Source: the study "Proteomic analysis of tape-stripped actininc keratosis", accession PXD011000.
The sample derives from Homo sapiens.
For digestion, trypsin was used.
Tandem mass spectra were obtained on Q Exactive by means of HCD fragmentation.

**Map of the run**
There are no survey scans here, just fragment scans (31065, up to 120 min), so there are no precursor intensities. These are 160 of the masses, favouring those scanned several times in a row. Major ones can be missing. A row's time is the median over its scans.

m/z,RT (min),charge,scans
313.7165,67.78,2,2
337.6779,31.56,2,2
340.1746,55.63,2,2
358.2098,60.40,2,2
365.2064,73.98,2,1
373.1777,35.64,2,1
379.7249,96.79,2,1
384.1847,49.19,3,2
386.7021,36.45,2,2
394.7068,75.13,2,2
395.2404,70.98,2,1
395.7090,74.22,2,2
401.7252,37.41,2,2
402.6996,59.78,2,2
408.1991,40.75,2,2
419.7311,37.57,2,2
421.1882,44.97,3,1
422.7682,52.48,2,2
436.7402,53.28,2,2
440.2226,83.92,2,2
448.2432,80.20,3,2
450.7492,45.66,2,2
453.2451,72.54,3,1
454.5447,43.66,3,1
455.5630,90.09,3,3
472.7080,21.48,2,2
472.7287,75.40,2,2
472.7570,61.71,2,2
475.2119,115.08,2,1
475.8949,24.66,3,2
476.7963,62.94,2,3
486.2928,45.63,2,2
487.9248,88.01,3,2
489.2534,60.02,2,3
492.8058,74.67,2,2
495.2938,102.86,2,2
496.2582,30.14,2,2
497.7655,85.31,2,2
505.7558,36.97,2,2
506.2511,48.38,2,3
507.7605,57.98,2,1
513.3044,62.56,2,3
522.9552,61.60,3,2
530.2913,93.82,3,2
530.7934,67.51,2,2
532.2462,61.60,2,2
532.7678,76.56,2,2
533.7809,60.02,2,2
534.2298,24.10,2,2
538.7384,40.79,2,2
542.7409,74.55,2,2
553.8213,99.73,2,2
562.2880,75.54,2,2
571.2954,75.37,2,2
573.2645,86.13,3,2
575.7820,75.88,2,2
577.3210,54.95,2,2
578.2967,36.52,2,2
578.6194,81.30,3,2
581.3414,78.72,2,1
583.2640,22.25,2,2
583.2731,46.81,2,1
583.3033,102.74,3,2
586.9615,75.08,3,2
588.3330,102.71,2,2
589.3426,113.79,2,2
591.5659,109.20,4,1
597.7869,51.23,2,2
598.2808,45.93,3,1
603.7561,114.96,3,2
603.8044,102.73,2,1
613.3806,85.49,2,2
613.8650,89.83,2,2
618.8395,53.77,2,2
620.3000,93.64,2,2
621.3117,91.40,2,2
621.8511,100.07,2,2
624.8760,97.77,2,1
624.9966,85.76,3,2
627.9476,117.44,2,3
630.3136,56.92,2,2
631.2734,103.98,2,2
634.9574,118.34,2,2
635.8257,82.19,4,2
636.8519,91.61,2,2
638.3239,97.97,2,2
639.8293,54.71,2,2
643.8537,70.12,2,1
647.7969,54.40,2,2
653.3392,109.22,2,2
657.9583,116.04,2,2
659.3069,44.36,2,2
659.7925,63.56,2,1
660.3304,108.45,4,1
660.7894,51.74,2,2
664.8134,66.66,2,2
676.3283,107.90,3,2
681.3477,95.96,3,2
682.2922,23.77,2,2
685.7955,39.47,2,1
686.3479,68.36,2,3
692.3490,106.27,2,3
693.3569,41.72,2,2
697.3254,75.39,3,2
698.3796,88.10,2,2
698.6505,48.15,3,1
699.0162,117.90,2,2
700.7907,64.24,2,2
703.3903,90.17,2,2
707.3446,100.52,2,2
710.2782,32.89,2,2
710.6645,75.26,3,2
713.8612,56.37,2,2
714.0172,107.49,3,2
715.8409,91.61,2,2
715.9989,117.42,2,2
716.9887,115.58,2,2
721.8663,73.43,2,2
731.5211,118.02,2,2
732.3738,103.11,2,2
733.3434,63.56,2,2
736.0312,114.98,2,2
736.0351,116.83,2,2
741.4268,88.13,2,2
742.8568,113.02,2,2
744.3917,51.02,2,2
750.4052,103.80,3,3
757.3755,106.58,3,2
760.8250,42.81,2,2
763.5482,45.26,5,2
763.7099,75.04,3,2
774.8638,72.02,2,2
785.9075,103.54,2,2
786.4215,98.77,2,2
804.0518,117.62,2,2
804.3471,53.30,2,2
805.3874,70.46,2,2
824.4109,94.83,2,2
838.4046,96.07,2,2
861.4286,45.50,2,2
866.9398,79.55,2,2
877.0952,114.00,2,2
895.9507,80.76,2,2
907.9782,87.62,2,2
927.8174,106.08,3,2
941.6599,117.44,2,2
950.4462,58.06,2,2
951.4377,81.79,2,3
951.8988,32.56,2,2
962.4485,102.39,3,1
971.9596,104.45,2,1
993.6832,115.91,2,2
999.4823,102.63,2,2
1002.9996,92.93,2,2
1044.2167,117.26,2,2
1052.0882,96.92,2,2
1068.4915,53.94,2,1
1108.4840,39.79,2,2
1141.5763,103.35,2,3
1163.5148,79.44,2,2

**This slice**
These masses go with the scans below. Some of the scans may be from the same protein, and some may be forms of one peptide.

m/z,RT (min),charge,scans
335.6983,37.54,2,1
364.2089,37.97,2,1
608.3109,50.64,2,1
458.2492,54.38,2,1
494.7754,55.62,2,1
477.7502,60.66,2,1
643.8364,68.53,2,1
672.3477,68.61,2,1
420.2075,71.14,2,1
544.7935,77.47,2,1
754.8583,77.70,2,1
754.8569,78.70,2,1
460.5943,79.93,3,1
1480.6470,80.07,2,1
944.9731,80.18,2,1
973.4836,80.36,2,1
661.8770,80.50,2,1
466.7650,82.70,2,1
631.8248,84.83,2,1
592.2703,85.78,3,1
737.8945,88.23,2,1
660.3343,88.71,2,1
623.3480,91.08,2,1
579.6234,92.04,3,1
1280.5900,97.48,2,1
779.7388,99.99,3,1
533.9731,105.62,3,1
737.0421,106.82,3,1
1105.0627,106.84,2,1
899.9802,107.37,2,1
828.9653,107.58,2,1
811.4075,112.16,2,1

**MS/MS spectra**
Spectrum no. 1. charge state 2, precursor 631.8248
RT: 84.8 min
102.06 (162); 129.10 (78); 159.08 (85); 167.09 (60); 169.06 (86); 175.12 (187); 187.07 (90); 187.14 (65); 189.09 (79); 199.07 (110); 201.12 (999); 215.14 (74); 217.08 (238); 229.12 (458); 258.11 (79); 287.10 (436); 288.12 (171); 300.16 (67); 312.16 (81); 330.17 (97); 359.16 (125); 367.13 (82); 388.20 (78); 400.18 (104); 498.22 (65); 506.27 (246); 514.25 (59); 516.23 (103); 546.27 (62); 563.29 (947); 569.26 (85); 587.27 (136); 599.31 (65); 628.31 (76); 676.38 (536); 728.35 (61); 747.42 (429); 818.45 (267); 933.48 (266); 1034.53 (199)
Annotation:
- y1, 175.12
- y4, 506.27
- y5, 563.29
- y6, 676.38
- y7, 747.42
- y8, 818.45
- y9, 933.48
- y10, 1034.53
- b2, 229.12
- b3, 330.17
- b5, 516.23
- b6, 587.27
- y5-NH3, 546.27
- b3-H2O, 312.16
- b5-H2O, 498.22
- b6-H2O, 569.26
- a2, 201.12
- internal DA-CO, 159.08
- internal DA, 187.07
- internal LT-CO, 187.14
- internal TD-CO, 189.09
- internal TD-H2O, 199.07
- internal LT, 215.14
- internal TD, 217.08
- internal DAA, 258.11
- internal TDA, 288.12
- internal TDAA, 359.16
Rank 1: DLTDAAIGPAYR
Estimated confidence: firm, 99%
Could also be: nothing close

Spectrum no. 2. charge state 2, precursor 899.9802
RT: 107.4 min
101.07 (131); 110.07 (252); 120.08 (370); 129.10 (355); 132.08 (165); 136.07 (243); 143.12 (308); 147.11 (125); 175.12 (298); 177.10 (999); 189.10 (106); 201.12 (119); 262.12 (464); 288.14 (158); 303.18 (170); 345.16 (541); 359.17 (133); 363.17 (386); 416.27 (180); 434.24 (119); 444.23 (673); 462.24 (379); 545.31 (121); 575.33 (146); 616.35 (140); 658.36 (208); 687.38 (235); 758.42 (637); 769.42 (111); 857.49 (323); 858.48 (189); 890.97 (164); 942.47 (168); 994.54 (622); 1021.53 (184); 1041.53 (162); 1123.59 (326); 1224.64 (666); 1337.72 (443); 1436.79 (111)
Annotation:
- y1, 175.12
- y3, 303.18
- y5, 545.31
- y6, 616.35
- y7, 687.38
- y8, 758.42
- y9, 857.49
- y10, 994.54
- y11, 1123.59
- y12, 1224.64
- y13, 1337.72
- y14, 1436.79
- y15++, 769.42
- b2, 262.12
- b3, 363.17
- b4, 462.24
- b8, 942.47
- b9, 1041.53
- b3-H2O, 345.16
- b4-H2O, 444.23
- b6-H2O, 658.36
- a1, 177.10
- a4, 434.24
- parent-H2O++, 890.97
- internal TV, 201.12
- imm(H), 110.07
- imm(F), 120.08
Rank 1: (cam)-FGTVLTEHVAAAELGAR
Estimated confidence: fair, 75%
Could also be: nothing close

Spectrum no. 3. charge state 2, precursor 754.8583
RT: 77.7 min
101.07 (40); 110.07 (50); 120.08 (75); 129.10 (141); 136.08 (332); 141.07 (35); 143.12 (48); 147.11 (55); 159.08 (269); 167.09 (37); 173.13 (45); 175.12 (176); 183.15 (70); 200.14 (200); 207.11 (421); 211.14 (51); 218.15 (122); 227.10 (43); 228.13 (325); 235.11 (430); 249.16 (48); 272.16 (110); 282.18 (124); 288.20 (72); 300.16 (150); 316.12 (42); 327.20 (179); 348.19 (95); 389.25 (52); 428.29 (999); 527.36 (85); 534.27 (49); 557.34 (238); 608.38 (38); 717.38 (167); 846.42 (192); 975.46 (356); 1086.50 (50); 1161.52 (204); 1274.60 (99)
Annotation:
- y1, 175.12
- y2, 288.20
- y3, 389.25
- y5, 557.34
- y6, 717.38
- y7, 846.42
- y8, 975.46
- y9, 1161.52
- y10, 1274.60
- b2, 235.11
- b3, 348.19
- a2, 207.11
- internal LE(cam)-CO, 272.16
- internal LE(cam), 300.16
- internal E(cam)E, 316.12
- imm(Y), 136.08
Rank 1: AYLE(cam)EEC(cam)PATLR
Estimated confidence: good, 90%
Could also be: nothing close

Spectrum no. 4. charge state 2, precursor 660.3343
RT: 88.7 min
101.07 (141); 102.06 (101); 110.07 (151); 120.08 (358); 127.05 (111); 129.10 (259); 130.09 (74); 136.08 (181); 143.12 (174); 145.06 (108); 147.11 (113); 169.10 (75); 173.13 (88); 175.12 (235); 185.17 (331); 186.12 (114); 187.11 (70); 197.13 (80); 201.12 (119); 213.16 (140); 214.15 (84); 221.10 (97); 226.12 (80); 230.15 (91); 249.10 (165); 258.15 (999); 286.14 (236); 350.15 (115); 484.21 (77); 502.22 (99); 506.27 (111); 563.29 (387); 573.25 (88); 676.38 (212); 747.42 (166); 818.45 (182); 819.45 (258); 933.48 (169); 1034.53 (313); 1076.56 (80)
Against scan 1, this peptide measures about 57.02 Da heavier. Shared peaks include scan 1's y1, y4, y5, y6, y7, y8, y9 and y10. Moved by the same mass: scan 1's b2 to 286.14, b5 to 573.25.
Annotation:
- y1, 175.12
- y4, 506.27
- y5, 563.29
- y6, 676.38
- y7, 747.42
- y8, 818.45
- y9, 933.48
- y10, 1034.53
- b2, 286.14
- b4, 502.22
- b5, 573.25
- b4-H2O, 484.21
- a1, 145.06
- a2, 258.15
- internal PA, 169.10
- internal GPA, 226.12
- imm(Y), 136.08
Rank 1: (cam)-DLTDAAIGPAYR
Estimated confidence: fair, 70%
Could also be: nothing close

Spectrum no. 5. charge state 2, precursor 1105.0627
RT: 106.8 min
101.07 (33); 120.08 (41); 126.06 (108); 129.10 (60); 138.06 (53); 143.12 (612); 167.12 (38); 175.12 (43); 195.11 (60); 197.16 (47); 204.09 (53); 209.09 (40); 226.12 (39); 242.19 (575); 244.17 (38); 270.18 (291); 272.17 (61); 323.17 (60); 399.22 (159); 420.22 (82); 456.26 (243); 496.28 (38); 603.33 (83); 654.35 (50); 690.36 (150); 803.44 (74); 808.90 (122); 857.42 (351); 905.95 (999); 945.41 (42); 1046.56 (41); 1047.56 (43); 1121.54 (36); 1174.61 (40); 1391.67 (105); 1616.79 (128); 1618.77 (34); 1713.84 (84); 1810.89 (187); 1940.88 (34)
Annotation:
- y1, 175.12
- y2, 272.17
- y4, 456.26
- y5, 603.33
- y6, 690.36
- y7, 803.44
- y10, 1046.56
- y13, 1391.67
- y15, 1616.79
- y15++, 808.90
- y16, 1713.84
- y16++, 857.42
- y17, 1810.89
- y17++, 905.95
- b2, 270.18
- b3, 399.22
- b4, 496.28
- a1, 143.12
- a2, 242.19
- internal PP-CO, 167.12
- internal PP, 195.11
- internal PQ, 226.12
- internal PPQ, 323.17
- internal PPPQ, 420.22
- imm(Q), 101.07
- imm(F), 120.08
- y10 isotope, 1047.56
Rank 1: (cam)-LVEPPPQGC(cam)QGSVISFPSPR
Estimated confidence: fair, 70%
Could also be: nothing close

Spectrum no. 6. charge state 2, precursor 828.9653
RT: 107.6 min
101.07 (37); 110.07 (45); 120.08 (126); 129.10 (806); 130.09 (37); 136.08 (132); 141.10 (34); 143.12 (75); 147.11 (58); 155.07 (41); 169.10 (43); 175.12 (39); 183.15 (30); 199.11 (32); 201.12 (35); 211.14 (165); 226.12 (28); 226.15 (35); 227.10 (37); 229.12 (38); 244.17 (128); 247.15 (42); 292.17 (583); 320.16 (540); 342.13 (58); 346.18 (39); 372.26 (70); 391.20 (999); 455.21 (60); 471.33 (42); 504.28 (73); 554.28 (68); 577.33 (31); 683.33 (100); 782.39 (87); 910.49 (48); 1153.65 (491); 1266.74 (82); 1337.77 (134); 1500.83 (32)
Annotation:
- y1, 147.11
- y2, 244.17
- y3, 372.26
- y4, 471.33
- y10, 1153.65
- y10++, 577.33
- y11, 1266.74
- y12, 1337.77
- y13, 1500.83
- b2, 320.16
- b3, 391.20
- b4, 504.28
- y1-NH3, 130.09
- y2-H2O, 226.15
- a1, 129.10
- a2, 292.17
- internal LP-CO, 183.15
- internal PE-CO, 199.11
- internal DL-CO, 201.12
- internal LP, 211.14
- internal PE, 227.10
- internal DL, 229.12
- internal PED, 342.13
- internal LPED, 455.21
- internal PEDLV, 554.28
- internal PEDLVE, 683.33
- imm(Y), 136.08
Rank 1: (cam)-VYALPEDLVEVKPK
Estimated confidence: good, 85%
Could also be: nothing close

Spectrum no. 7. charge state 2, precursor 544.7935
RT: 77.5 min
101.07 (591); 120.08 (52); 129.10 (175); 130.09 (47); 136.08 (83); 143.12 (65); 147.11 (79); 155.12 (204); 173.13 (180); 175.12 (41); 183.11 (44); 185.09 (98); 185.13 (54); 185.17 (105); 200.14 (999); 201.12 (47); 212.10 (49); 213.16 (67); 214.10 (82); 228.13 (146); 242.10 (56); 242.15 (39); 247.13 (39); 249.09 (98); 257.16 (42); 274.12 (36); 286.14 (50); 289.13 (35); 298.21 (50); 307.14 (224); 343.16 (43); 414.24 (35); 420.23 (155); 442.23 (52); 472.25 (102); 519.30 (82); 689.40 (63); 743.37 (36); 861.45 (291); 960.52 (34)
Annotation:
- y1, 147.11
- y2, 307.14
- y3, 420.23
- y4, 519.30
- y6, 689.40
- y8, 861.45
- y9, 960.52
- b2, 228.13
- y1-H2O, 129.10
- y1-NH3, 130.09
- y2-H2O, 289.13
- y9-NH3++, 472.25
- a1, 101.07
- a2, 200.14
- a3, 257.16
- internal IV-CO, 185.17
- internal IV, 213.16
- internal LC(cam), 274.12
- internal DGI, 286.14
- internal GDGI, 343.16
Rank 1: (cam)-AVGDGIVLC(cam)K
Estimated confidence: fair, 70%
Could also be: nothing close

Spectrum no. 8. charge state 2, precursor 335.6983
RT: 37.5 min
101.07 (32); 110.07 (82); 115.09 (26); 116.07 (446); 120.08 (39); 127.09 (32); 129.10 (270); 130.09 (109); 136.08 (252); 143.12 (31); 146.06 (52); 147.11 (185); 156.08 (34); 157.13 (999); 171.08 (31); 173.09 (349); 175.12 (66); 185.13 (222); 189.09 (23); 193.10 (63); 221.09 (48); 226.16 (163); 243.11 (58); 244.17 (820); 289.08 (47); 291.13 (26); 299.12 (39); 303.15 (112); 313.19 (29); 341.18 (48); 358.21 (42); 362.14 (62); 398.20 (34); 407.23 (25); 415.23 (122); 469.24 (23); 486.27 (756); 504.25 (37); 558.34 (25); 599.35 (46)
Annotation:
- y1, 147.11
- y2, 244.17
- y3, 358.21
- y4, 415.23
- y5, 486.27
- y6, 599.35
- b2, 185.13
- b4, 313.19
- y1-H2O, 129.10
- y1-NH3, 130.09
- y2-H2O, 226.16
- y3-NH3, 341.18
- y4-NH3, 398.20
- y5-NH3, 469.24
- a2, 157.13
- internal AGN, 243.11
Rank 1: ALAGNPK
Estimated confidence: firm, 99%
Could also be: nothing close

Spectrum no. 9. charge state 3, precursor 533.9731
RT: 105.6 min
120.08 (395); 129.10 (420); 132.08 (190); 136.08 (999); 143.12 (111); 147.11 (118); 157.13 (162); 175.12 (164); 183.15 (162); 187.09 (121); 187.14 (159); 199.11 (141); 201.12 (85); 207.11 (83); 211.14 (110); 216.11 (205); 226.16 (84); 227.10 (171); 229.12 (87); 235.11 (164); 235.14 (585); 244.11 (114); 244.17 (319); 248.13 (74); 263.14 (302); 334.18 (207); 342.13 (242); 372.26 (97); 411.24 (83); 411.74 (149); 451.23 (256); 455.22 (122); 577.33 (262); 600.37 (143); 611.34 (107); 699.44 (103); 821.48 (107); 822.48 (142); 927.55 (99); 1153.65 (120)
Compared with scan 6, this peptide measures about 57.02 Da lighter. Shared peaks include scan 6's y1, y2, y3, y10 and y10++. Shifted by that mass: scan 6's b2 to 263.14, b3 to 334.18.
Annotation:
- y1, 147.11
- y2, 244.17
- y3, 372.26
- y5, 600.37
- y6, 699.44
- y8, 927.55
- y10, 1153.65
- y10++, 577.33
- b2, 263.14
- b3, 334.18
- y1-H2O, 129.10
- y2-H2O, 226.16
- a2, 235.14
- internal LP-CO, 183.15
- internal PE-CO, 199.11
- internal DL-CO, 201.12
- internal YA-CO, 207.11
- internal LP, 211.14
- internal PE, 227.10
- internal DL, 229.12
- internal YA, 235.11
- internal PED, 342.13
- internal LPED, 455.22
- imm(Y), 136.08
Rank 1: VYALPEDLVEVKPK
Estimated confidence: firm, 99%
Could also be: nothing close

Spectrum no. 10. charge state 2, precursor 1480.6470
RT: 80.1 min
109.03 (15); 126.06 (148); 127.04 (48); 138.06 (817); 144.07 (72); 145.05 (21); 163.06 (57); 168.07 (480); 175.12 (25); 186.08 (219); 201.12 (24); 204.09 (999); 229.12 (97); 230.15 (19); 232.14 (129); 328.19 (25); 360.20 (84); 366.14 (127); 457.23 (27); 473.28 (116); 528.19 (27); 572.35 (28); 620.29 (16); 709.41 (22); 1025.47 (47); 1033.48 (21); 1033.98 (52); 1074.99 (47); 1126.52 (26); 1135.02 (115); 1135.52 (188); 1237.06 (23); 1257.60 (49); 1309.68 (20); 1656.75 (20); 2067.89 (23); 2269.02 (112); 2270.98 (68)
Annotation: -
Rank 1: unidentified

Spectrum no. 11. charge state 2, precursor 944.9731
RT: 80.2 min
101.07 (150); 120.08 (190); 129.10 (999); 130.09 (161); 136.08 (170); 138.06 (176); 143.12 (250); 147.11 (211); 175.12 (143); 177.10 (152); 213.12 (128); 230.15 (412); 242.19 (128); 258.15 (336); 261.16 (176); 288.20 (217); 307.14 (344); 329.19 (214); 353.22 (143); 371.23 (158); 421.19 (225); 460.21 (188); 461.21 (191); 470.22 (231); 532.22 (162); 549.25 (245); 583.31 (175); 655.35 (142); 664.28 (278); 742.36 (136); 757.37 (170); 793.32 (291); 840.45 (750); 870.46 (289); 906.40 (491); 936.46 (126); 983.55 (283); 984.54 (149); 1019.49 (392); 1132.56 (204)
Annotation:
- y1, 147.11
- y2, 307.14
- y3, 421.19
- y4, 549.25
- y5, 664.28
- y6, 793.32
- y7, 906.40
- y8, 1019.49
- y9, 1132.56
- b2, 242.19
- b3, 371.23
- b7, 870.46
- b8, 983.55
- y1-H2O, 129.10
- y1-NH3, 130.09
- y4-NH3, 532.22
- b3-H2O, 353.22
- parent-NH3++, 936.46
- imm(Q), 101.07
Rank 1: KLEEEQIILEDQNC(cam)K
Estimated confidence: firm, 99%
Could also be: nothing close

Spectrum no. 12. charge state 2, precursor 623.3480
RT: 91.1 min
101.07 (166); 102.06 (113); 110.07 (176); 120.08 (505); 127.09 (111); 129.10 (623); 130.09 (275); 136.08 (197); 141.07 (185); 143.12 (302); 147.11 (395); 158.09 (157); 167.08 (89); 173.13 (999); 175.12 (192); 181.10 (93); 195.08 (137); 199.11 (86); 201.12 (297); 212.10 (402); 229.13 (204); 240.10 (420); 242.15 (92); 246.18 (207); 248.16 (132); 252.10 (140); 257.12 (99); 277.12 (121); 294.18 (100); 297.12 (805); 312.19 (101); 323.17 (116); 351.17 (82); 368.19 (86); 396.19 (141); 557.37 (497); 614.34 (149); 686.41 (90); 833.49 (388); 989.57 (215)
Annotation: -
Rank 1: no confident match

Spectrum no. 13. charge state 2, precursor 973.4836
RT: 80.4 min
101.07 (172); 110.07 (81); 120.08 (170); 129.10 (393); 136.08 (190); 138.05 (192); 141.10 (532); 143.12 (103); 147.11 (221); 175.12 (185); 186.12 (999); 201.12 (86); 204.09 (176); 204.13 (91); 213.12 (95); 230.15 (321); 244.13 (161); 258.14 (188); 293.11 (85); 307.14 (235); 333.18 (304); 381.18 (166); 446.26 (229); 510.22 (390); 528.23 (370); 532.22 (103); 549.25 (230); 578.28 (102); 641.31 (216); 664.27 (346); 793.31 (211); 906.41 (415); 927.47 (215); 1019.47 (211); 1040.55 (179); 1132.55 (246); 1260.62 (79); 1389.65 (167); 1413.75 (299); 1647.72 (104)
Compared with scan 11, the neutral mass is about 57.02 Da heavier. Shared peaks include that scan's y1, y2, y4, y5, y6, y7, y8 and y9. Shifted by that mass: that scan's b7 to 927.47, b8 to 1040.55.
Annotation:
- y1, 147.11
- y2, 307.14
- y4, 549.25
- y5, 664.27
- y6, 793.31
- y7, 906.41
- y8, 1019.47
- y9, 1132.55
- y10, 1260.62
- y11, 1389.65
- y13, 1647.72
- b1, 186.12
- b7, 927.47
- b8, 1040.55
- y1-H2O, 129.10
- y4-NH3, 532.22
- imm(Q), 101.07
Rank 1: (cam)-KLEEEQIILEDQNC(cam)K
Estimated confidence: fair, 80%
Could also be: nothing close

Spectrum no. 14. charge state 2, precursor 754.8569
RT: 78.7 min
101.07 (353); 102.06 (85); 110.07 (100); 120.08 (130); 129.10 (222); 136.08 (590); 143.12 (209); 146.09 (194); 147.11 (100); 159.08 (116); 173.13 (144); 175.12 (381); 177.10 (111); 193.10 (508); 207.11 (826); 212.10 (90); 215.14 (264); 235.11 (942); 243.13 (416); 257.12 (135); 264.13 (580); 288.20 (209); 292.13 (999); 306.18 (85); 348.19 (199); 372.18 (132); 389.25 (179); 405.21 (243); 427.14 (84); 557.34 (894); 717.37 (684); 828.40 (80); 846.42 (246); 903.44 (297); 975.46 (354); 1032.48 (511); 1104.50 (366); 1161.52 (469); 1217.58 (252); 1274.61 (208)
Same precursor as scan 3. A modification may sit on another residue here, which would move the fragments between the two sites. The peaks in common include that scan's y1, y2, y3, y5, y6, y7 and y8.
Annotation:
- y1, 175.12
- y2, 288.20
- y3, 389.25
- y5, 557.34
- y6, 717.37
- y7, 846.42
- y8, 975.46
- y9, 1104.50
- y10, 1217.58
- b2, 292.13
- b3, 405.21
- y7-H2O, 828.40
- a1, 101.07
- a2, 264.13
- internal TL, 215.14
- internal LE, 243.13
- internal LEE, 372.18
- imm(E), 102.06
- imm(Y), 136.08
Rank 1: (cam)-AYLEEEC(cam)PATLR
Estimated confidence: fair, 65%
Could also be: nothing close

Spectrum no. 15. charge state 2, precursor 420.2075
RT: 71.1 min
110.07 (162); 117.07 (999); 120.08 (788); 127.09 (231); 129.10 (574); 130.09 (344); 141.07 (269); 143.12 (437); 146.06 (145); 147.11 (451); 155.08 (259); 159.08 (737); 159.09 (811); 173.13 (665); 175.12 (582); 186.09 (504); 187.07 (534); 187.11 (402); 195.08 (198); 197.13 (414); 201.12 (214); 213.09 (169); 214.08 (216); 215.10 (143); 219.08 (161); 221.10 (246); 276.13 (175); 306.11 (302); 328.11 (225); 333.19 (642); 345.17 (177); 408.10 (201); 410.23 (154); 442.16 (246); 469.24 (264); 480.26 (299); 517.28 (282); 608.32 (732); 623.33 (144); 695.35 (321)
Annotation:
- y1, 147.11
- y2, 333.19
- y3, 480.26
- y5, 608.32
- y6, 695.35
- y1-H2O, 129.10
- y1-NH3, 130.09
- b2-H2O, 214.08
- a1, 117.07
- internal GAF, 276.13
- imm(F), 120.08
- imm(W), 159.09
Rank 1: (cam)-SSGAFWK
Estimated confidence: good, 85%
Could also be: nothing close

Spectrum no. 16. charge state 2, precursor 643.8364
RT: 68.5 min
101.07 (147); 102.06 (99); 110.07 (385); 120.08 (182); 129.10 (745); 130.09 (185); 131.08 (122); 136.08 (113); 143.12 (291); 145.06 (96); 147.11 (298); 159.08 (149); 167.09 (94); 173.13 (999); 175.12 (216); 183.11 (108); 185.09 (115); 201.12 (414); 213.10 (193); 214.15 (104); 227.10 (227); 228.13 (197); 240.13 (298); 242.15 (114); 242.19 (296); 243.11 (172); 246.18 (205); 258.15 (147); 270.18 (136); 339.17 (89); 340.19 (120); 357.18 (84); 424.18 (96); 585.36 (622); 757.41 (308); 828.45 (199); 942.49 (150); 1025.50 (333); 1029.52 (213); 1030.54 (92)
Annotation:
- y1, 147.11
- y2, 246.18
- y5, 585.36
- y7, 757.41
- y8, 828.45
- y9, 942.49
- y10, 1029.52
- b2, 145.06
- b3, 258.15
- y1-H2O, 129.10
- y1-NH3, 130.09
- b3-H2O, 240.13
- internal NAG, 243.11
- internal PEI, 340.19
- imm(E), 102.06
Rank 1: GSLSNAGDPEIVK
Estimated confidence: firm, 99%
Could also be: nothing close

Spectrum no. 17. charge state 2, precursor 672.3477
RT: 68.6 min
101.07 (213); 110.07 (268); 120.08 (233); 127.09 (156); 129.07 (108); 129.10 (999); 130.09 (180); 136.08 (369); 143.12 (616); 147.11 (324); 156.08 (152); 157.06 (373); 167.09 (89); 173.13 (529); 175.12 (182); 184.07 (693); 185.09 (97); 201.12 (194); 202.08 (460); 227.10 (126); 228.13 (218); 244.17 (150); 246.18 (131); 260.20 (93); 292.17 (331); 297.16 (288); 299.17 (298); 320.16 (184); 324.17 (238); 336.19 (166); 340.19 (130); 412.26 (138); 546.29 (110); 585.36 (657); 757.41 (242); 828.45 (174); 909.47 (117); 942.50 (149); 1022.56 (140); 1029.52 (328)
Against scan 16, this peptide measures about 57.02 Da heavier. The peaks in common include scan 16's y1, y2, y5, y7, y8, y9 and y10. Shifted by that mass: scan 16's b2 to 202.08.
Annotation:
- y1, 147.11
- y2, 246.18
- y5, 585.36
- y7, 757.41
- y8, 828.45
- y9, 942.50
- y10, 1029.52
- b2, 202.08
- y1-H2O, 129.10
- y1-NH3, 130.09
- b2-H2O, 184.07
- b3-H2O, 297.16
- internal PEI, 340.19
Rank 1: (cam)-GSLSNAGDPEIVK
Estimated confidence: fair, 70%
Could also be: nothing close

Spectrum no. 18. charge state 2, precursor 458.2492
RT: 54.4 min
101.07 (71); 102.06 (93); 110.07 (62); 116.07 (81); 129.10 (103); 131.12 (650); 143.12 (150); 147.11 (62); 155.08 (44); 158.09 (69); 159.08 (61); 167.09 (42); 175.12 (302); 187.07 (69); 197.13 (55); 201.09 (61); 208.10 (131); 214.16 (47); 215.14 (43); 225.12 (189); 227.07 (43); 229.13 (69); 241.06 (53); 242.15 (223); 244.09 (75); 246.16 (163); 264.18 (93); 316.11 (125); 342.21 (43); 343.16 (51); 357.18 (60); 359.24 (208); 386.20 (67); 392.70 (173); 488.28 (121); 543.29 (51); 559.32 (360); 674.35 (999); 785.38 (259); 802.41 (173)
Annotation:
- y1, 175.12
- y2, 246.16
- y3, 359.24
- y4, 488.28
- y5, 559.32
- y6, 674.35
- y7, 802.41
- b2, 242.15
- b3, 357.18
- y1-NH3, 158.09
- y2-NH3, 229.13
- y3-NH3, 342.21
- y7-NH3, 785.38
- y7-H2O++, 392.70
- b2-NH3, 225.12
- a2, 214.16
- internal DA-CO, 159.08
- internal DA, 187.07
- internal AE, 201.09
- internal QD, 244.09
- internal DAE, 316.11
- imm(Q), 101.07
- imm(E), 102.06
Rank 1: LQDAEIAR
Estimated confidence: firm, 99%
Could also be: nothing close

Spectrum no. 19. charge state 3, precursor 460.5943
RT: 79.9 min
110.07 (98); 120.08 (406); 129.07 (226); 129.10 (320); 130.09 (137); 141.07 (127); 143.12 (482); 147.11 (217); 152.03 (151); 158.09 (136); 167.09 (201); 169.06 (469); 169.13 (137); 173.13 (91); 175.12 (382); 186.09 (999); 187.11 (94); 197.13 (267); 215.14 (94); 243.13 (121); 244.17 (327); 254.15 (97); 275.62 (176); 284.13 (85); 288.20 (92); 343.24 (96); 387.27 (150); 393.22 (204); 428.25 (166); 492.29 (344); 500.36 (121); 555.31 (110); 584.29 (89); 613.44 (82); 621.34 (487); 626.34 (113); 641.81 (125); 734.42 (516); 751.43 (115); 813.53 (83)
Annotation:
- y1, 175.12
- y2, 288.20
- y3, 387.27
- y4, 500.36
- y5, 613.44
- y10++, 626.34
- b4++, 284.13
- y1-NH3, 158.09
- b4-NH3++, 275.62
- imm(H), 110.07
Rank 1: KDEH(cam)AELIVLR
Estimated confidence: tentative, 55%
Could also be: KDE(cam)HAELIVLR (speculative, 10%); KD(cam)EHAELIVLR (speculative, 5%)

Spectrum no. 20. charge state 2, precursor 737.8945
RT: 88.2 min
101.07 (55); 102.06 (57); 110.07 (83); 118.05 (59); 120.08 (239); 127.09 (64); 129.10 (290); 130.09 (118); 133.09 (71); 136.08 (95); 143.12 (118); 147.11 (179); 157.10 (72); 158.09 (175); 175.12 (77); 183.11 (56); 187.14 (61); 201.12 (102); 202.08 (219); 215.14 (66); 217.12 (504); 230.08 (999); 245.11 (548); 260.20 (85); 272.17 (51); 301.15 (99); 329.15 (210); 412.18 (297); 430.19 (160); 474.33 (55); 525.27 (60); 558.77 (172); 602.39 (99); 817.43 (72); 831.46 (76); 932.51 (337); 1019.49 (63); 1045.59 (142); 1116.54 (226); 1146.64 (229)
Annotation:
- y1, 147.11
- y2, 260.20
- y4, 474.33
- y6, 602.39
- y8, 831.46
- y9, 932.51
- y10, 1045.59
- y11, 1146.64
- b2, 230.08
- b3, 329.15
- b4, 430.19
- y1-H2O, 129.10
- y1-NH3, 130.09
- b4-H2O, 412.18
- b5-H2O, 525.27
- a2, 202.08
- a3, 301.15
- internal VT-H2O, 183.11
- internal TI-CO, 187.14
- internal VT, 201.12
- internal TI, 215.14
Rank 1: (cam)-GDVTITNDGATILK
Estimated confidence: fair, 70%
Could also be: nothing close

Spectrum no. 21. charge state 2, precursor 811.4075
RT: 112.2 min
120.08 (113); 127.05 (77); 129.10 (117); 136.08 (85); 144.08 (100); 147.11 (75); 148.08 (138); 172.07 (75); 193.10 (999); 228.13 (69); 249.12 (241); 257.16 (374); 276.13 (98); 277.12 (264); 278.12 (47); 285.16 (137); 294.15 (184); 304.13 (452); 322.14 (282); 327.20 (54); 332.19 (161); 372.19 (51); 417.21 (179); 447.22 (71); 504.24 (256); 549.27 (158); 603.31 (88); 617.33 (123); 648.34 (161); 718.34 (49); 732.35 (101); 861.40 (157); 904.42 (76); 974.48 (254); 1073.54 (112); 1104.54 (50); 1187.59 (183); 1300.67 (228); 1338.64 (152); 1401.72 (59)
Annotation:
- y1, 147.11
- y3, 332.19
- y4, 447.22
- y5, 504.24
- y6, 617.33
- y7, 732.35
- y8, 861.40
- y9, 974.48
- y10, 1073.54
- y11, 1187.59
- y12, 1300.67
- y13, 1401.72
- b2, 322.14
- b4, 549.27
- b5, 648.34
- y1-H2O, 129.10
- y2-H2O, 257.16
- b2-H2O, 304.13
- b3-H2O, 417.21
- a1, 193.10
- a2, 294.15
- internal LN, 228.13
- internal LNV, 327.20
- imm(Y), 136.08
Rank 1: (cam)-YTLNVLEDLGDGQK
Estimated confidence: good, 85%
Could also be: nothing close

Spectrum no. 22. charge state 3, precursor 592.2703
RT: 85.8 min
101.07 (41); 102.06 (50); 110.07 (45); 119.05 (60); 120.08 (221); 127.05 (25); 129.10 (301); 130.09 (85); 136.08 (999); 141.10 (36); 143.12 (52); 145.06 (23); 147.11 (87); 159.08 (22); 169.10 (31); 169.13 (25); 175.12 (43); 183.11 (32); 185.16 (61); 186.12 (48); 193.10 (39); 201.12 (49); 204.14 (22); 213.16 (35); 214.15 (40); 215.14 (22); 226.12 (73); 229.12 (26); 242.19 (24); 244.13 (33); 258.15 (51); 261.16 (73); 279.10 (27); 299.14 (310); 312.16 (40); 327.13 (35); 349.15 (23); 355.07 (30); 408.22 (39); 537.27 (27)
Annotation:
- y1, 147.11
- y2, 261.16
- y3, 408.22
- y4, 537.27
- y1-H2O, 129.10
- y1-NH3, 130.09
- y2-NH3, 244.13
- a1, 193.10
- internal GK, 186.12
- internal YD, 279.10
- internal YY-CO, 299.14
- internal YY, 327.13
- imm(E), 102.06
- imm(F), 120.08
- imm(Y), 136.08
Rank 1: (cam)-YYYDGKDYIEFNK
Estimated confidence: speculative, 30%
Could also be: nothing close

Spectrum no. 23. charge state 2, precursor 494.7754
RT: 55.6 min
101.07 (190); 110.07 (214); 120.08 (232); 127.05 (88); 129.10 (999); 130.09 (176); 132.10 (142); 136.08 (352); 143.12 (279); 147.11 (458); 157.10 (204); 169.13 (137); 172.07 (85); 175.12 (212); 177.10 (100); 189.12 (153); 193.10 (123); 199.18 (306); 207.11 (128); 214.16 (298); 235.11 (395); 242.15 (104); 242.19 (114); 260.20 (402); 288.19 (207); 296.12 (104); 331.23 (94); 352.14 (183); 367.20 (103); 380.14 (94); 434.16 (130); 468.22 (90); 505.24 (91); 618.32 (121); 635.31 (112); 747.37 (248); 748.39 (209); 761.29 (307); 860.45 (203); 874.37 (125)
Annotation:
- y1, 175.12
- y4, 505.24
- y5, 618.32
- y6, 747.37
- y7, 860.45
- b2, 242.19
Rank 1: KLELSENR
Estimated confidence: good, 90%
Could also be: nothing close

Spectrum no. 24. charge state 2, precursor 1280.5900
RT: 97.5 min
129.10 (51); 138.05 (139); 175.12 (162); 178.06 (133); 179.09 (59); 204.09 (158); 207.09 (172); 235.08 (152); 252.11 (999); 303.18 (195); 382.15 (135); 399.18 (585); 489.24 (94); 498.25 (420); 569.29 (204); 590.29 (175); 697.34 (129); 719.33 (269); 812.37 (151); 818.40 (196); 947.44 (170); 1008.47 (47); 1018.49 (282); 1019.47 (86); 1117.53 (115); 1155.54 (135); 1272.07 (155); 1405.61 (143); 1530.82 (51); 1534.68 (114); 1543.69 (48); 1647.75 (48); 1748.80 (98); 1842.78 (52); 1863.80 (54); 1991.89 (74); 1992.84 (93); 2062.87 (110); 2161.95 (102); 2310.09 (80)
Annotation:
- y1, 175.12
- y2, 303.18
- y4, 489.24
- y5, 590.29
- y6, 719.33
- y7, 818.40
- y8, 947.44
- y9, 1018.49
- y10, 1117.53
- y12, 1405.61
- y13, 1534.68
- y14, 1647.75
- y15, 1748.80
- y16, 1863.80
- y17, 1991.89
- b2, 252.11
- b3, 399.18
- b4, 498.25
- b5, 569.29
- b6, 697.34
- b7, 812.37
- b10, 1155.54
- b9-H2O, 1008.47
- parent-NH3++, 1272.07
Rank 1: (cam)-GHFVAQDTLEC(cam)QVAEVETGEQR
Estimated confidence: fair, 75%
Could also be: nothing close

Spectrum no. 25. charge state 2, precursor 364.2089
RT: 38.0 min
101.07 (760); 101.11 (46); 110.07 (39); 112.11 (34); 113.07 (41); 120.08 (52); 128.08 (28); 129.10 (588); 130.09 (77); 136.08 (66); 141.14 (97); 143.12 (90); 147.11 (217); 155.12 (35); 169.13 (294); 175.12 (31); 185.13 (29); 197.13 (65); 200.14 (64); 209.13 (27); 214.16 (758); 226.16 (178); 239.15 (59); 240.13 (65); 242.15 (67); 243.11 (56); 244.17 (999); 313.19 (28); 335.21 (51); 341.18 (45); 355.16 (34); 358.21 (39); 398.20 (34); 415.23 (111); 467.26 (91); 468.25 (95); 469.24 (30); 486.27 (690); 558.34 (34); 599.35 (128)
Compared with scan 8, this peptide measures about 57.02 Da heavier. Shared peaks include that scan's y1, y2, y3, y4, y5 and y6. Moved by the same mass: scan 8's b2 to 242.15.
Annotation:
- y1, 147.11
- y2, 244.17
- y3, 358.21
- y4, 415.23
- y5, 486.27
- y6, 599.35
- b2, 242.15
- b3, 313.19
- y1-H2O, 129.10
- y1-NH3, 130.09
- y2-H2O, 226.16
- y3-NH3, 341.18
- y4-NH3, 398.20
- y5-NH3, 469.24
- a1, 101.07
- a2, 214.16
- internal LA, 185.13
- internal AGN, 243.11
- imm(K), 101.11
Rank 1: (cam)-ALAGNPK
Estimated confidence: good, 90%
Could also be: nothing close

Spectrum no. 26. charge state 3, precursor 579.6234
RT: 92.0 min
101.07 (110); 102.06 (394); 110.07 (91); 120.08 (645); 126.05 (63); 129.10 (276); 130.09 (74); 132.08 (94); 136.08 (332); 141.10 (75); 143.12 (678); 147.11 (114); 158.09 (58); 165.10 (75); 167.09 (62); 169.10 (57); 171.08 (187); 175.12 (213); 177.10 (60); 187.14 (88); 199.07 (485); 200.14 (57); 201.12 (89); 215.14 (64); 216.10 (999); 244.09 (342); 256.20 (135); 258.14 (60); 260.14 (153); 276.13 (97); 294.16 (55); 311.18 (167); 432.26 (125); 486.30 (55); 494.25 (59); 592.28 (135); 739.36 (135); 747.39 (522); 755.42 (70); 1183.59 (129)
Annotation:
- y1, 175.12
- y4, 432.26
- y6, 739.36
- y10, 1183.59
- y13++, 747.39
- b2, 244.09
- y1-NH3, 158.09
- a2, 216.10
- internal PA-CO, 141.10
- internal PA, 169.10
- internal SI, 201.12
- internal GSI, 258.14
- internal PGR, 311.18
- imm(E), 102.06
- imm(F), 120.08
- imm(Y), 136.08
Rank 1: (cam)-GEPGRPALYFC(cam)GSIR
Estimated confidence: speculative, 35%
Could also be: nothing close

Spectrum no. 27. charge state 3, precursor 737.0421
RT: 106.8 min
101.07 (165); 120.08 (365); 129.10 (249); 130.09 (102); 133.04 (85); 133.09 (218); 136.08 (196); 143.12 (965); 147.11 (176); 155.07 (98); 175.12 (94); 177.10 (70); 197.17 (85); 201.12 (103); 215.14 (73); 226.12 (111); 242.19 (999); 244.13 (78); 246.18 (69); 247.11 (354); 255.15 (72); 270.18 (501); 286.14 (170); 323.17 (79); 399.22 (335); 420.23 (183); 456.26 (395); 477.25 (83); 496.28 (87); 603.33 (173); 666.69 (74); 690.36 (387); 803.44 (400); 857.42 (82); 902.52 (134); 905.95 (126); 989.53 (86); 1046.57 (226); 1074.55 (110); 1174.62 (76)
Annotation:
- y1, 175.12
- y4, 456.26
- y5, 603.33
- y6, 690.36
- y7, 803.44
- y8, 902.52
- y9, 989.53
- y10, 1046.57
- y11, 1174.62
- y16++, 857.42
- y17++, 905.95
- b2, 270.18
- b3, 399.22
- b4, 496.28
- y2-NH3, 255.15
- a1, 143.12
- a2, 242.19
- internal IS, 201.12
- internal PQ, 226.12
- internal GSV, 244.13
- internal PPQ, 323.17
- internal PPPQ, 420.23
- internal PPPQG, 477.25
- imm(Q), 101.07
- imm(F), 120.08
- imm(C(cam)), 133.04
Rank 1: (cam)-LVEPPPQGC(cam)QGSVISFPSPR
Estimated confidence: fair, 70%
Could also be: nothing close

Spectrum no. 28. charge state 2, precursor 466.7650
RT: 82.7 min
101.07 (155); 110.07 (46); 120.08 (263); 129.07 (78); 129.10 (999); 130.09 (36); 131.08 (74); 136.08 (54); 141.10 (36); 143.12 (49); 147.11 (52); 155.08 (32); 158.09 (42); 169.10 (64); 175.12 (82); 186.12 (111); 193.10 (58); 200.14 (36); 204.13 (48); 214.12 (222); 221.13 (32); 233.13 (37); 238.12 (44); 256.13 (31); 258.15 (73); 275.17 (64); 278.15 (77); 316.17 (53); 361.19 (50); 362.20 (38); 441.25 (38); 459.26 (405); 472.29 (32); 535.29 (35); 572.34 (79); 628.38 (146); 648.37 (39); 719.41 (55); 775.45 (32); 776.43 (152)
Annotation:
- y1, 147.11
- y2, 204.13
- y3, 275.17
- y4, 362.20
- y5, 459.26
- y6, 572.34
- y7, 719.41
- y8, 776.43
- b2, 214.12
- b3, 361.19
- y1-NH3, 130.09
- y3-NH3, 258.15
- y5-H2O, 441.25
- y5-H2O++, 221.13
- a1, 129.10
- a2, 186.12
- internal AG-CO, 101.07
- internal AG, 129.07
- internal PSA-H2O, 238.12
- internal PSA, 256.13
- imm(F), 120.08
Rank 1: (cam)-VGFLPSAGK
Estimated confidence: good, 90%
Could also be: nothing close

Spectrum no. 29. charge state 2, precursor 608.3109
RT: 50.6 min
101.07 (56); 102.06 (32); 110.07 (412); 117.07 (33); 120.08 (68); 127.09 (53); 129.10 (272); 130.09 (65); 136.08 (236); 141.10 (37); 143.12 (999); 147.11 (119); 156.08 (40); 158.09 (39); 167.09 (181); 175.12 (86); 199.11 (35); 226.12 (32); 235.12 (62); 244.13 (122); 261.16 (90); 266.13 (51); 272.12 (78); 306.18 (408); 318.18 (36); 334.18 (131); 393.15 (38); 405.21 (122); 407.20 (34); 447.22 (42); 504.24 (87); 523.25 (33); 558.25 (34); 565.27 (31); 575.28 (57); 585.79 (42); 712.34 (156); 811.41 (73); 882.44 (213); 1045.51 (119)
Annotation:
- y1, 147.11
- y2, 261.16
- y3, 318.18
- y4, 447.22
- y5, 575.28
- y6, 712.34
- y7, 811.41
- y8, 882.44
- y9, 1045.51
- y9++, 523.25
- b2, 334.18
- b3, 405.21
- y1-H2O, 129.10
- y1-NH3, 130.09
- y2-NH3, 244.13
- y5-NH3, 558.25
- a1, 143.12
- a2, 306.18
- internal HQ, 266.13
- imm(Q), 101.07
- imm(E), 102.06
- imm(H), 110.07
- imm(Y), 136.08
Rank 1: (cam)-LYAVHQEGNK
Estimated confidence: good, 90%
Could also be: nothing close

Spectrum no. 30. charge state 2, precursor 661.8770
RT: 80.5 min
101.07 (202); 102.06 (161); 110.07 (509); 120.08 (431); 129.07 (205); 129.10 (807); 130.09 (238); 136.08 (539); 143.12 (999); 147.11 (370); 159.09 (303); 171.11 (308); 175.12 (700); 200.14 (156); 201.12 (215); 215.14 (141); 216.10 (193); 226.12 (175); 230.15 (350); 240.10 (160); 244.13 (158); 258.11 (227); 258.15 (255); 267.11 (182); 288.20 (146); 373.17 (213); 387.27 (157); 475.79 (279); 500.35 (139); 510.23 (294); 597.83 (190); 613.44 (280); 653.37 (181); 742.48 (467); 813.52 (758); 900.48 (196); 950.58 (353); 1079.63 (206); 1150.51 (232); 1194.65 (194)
Annotation:
- y1, 175.12
- y2, 288.20
- y3, 387.27
- y4, 500.35
- y5, 613.44
- y6, 742.48
- y7, 813.52
- y8, 950.58
- y8++, 475.79
- y9, 1079.63
- y10, 1194.65
- y10++, 597.83
- b2, 244.13
- b3, 373.17
- b4, 510.23
- b2-H2O, 226.12
- parent-NH3++, 653.37
- internal EH, 267.11
- imm(E), 102.06
- imm(H), 110.07
Rank 1: KDEHAELIVLR
Estimated confidence: firm, 99%
Could also be: nothing close

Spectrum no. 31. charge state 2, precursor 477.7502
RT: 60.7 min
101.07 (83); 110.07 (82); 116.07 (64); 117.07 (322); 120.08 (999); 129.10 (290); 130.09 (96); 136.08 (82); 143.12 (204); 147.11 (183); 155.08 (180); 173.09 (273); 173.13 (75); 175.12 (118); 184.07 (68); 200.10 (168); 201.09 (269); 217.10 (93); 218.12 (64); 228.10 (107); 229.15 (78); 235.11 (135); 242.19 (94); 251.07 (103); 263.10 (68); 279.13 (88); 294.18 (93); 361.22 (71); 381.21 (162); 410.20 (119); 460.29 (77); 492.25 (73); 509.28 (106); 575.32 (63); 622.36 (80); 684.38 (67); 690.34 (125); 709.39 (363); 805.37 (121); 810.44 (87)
Annotation:
- y1, 147.11
- y2, 294.18
- y3, 381.21
- y4, 509.28
- y5, 622.36
- y6, 709.39
- y7, 810.44
- y1-H2O, 129.10
- y1-NH3, 130.09
- y4-NH3, 492.25
- b2-H2O, 228.10
- a1, 117.07
- a2, 218.12
- internal SF-H2O, 217.10
- internal SF, 235.11
- imm(Q), 101.07
- imm(F), 120.08
Rank 1: (cam)-STSIQSFK
Estimated confidence: good, 85%
Could also be: nothing close

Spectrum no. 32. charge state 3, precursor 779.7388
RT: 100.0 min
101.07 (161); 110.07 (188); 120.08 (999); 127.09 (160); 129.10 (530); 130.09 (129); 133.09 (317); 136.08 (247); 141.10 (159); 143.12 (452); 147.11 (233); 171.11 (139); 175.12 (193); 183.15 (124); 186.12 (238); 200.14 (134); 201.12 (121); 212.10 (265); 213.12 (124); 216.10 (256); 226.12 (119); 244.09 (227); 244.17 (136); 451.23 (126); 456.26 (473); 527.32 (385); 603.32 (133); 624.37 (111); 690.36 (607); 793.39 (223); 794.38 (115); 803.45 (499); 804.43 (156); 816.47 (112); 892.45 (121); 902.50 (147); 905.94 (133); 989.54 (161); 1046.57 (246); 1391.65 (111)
Annotation:
- y1, 175.12
- y4, 456.26
- y5, 603.32
- y6, 690.36
- y7, 803.45
- y8, 902.50
- y9, 989.54
- y10, 1046.57
- y13, 1391.65
- y17++, 905.94
- b1, 186.12
- b4, 527.32
- b5, 624.37
- b2-H2O++, 141.10
- internal IS, 201.12
- internal PQ, 226.12
- imm(Q), 101.07
- imm(F), 120.08
Rank 1: (cam)-KLVEPPPQGC(cam)QGSVISFPSPR
Estimated confidence: fair, 65%
Could also be: KLVE(cam)PPPQGC(cam)QGSVISFPSPR (speculative, 10%)

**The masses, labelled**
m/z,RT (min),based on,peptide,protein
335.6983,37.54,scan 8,ALAGNPK,SH3BGRL3 (or a close relative)
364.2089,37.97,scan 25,(cam)-ALAGNPK,SH3BGRL3 (or a close relative)
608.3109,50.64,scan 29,(cam)-LYAVHQEGNK,CCT8
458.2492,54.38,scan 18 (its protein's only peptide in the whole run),LQDAEIAR,S100A6 (rests on one peptide)
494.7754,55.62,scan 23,KLELSENR,ANP32B
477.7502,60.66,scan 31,(cam)-STSIQSFK,PLS3
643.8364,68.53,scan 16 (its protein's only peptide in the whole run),GSLSNAGDPEIVK,NRDC (rests on one peptide)
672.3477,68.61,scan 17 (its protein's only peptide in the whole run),(cam)-GSLSNAGDPEIVK (uncertain),"NRDC, if the peptide is right (rests on one peptide)"
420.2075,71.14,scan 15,(cam)-SSGAFWK,AZGP1
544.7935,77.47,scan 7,(cam)-AVGDGIVLC(cam)K (uncertain),"PLS3 (or a close relative), if the peptide is right"
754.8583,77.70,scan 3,AYLE(cam)EEC(cam)PATLR,AZGP1
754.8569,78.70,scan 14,(cam)-AYLEEEC(cam)PATLR (uncertain),"AZGP1, if the peptide is right"
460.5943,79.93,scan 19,KDEH(cam)AELIVLR (uncertain),"NEU2, if the peptide is right"
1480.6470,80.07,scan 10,unknown,-
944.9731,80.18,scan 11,KLEEEQIILEDQNC(cam)K,MYH9
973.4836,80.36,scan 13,(cam)-KLEEEQIILEDQNC(cam)K (uncertain),"MYH9, if the peptide is right"
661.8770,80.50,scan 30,KDEHAELIVLR,NEU2
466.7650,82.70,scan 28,(cam)-VGFLPSAGK,APEH
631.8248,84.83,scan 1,DLTDAAIGPAYR,NEU2
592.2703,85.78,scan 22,(cam)-YYYDGKDYIEFNK (only a guess),"AZGP1, if the peptide is right"
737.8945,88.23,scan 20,(cam)-GDVTITNDGATILK (uncertain),"TCP1 (or a close relative), if the peptide is right"
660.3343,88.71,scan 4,(cam)-DLTDAAIGPAYR (uncertain),"NEU2, if the peptide is right"
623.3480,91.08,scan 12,unknown,-
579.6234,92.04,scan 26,(cam)-GEPGRPALYFC(cam)GSIR (only a guess),"DNPH1, if the peptide is right"
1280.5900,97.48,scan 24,(cam)-GHFVAQDTLEC(cam)QVAEVETGEQR (uncertain),"NEU2, if the peptide is right"
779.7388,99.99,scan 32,(cam)-KLVEPPPQGC(cam)QGSVISFPSPR (uncertain),"NEU2, if the peptide is right"
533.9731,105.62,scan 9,VYALPEDLVEVKPK,PLS3
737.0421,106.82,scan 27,(cam)-LVEPPPQGC(cam)QGSVISFPSPR (uncertain),"NEU2, if the peptide is right"
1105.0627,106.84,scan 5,(cam)-LVEPPPQGC(cam)QGSVISFPSPR (uncertain),"NEU2, if the peptide is right"
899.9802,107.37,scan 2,(cam)-FGTVLTEHVAAAELGAR (uncertain),"DNPH1, if the peptide is right"
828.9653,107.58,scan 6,(cam)-VYALPEDLVEVKPK,PLS3
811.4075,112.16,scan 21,(cam)-YTLNVLEDLGDGQK,PLS3

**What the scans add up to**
- Scans 1 and 30: 2 peptides of Sialidase-2 (NEU2, Q9Y3R4). These scans cover residues 45-55 and 141-152 of its 380 residues. Scans 4, 5, 19, 24, 27 and 32 may belong here too.
- Scans 3 and 15: 2 peptides of Zinc-alpha-2-glycoprotein (AZGP1, P25311). These scans cover residues 130-136 and 180-191 of its 298 residues. Scans 14 and 22 may belong here too.
- Scans 6, 9, 21 and 31: 3 peptides of Plastin-3 (PLS3, P13797). These scans cover residues 505-518, 538-545 and 600-613 of its 630 residues. Scan 7 may belong here too.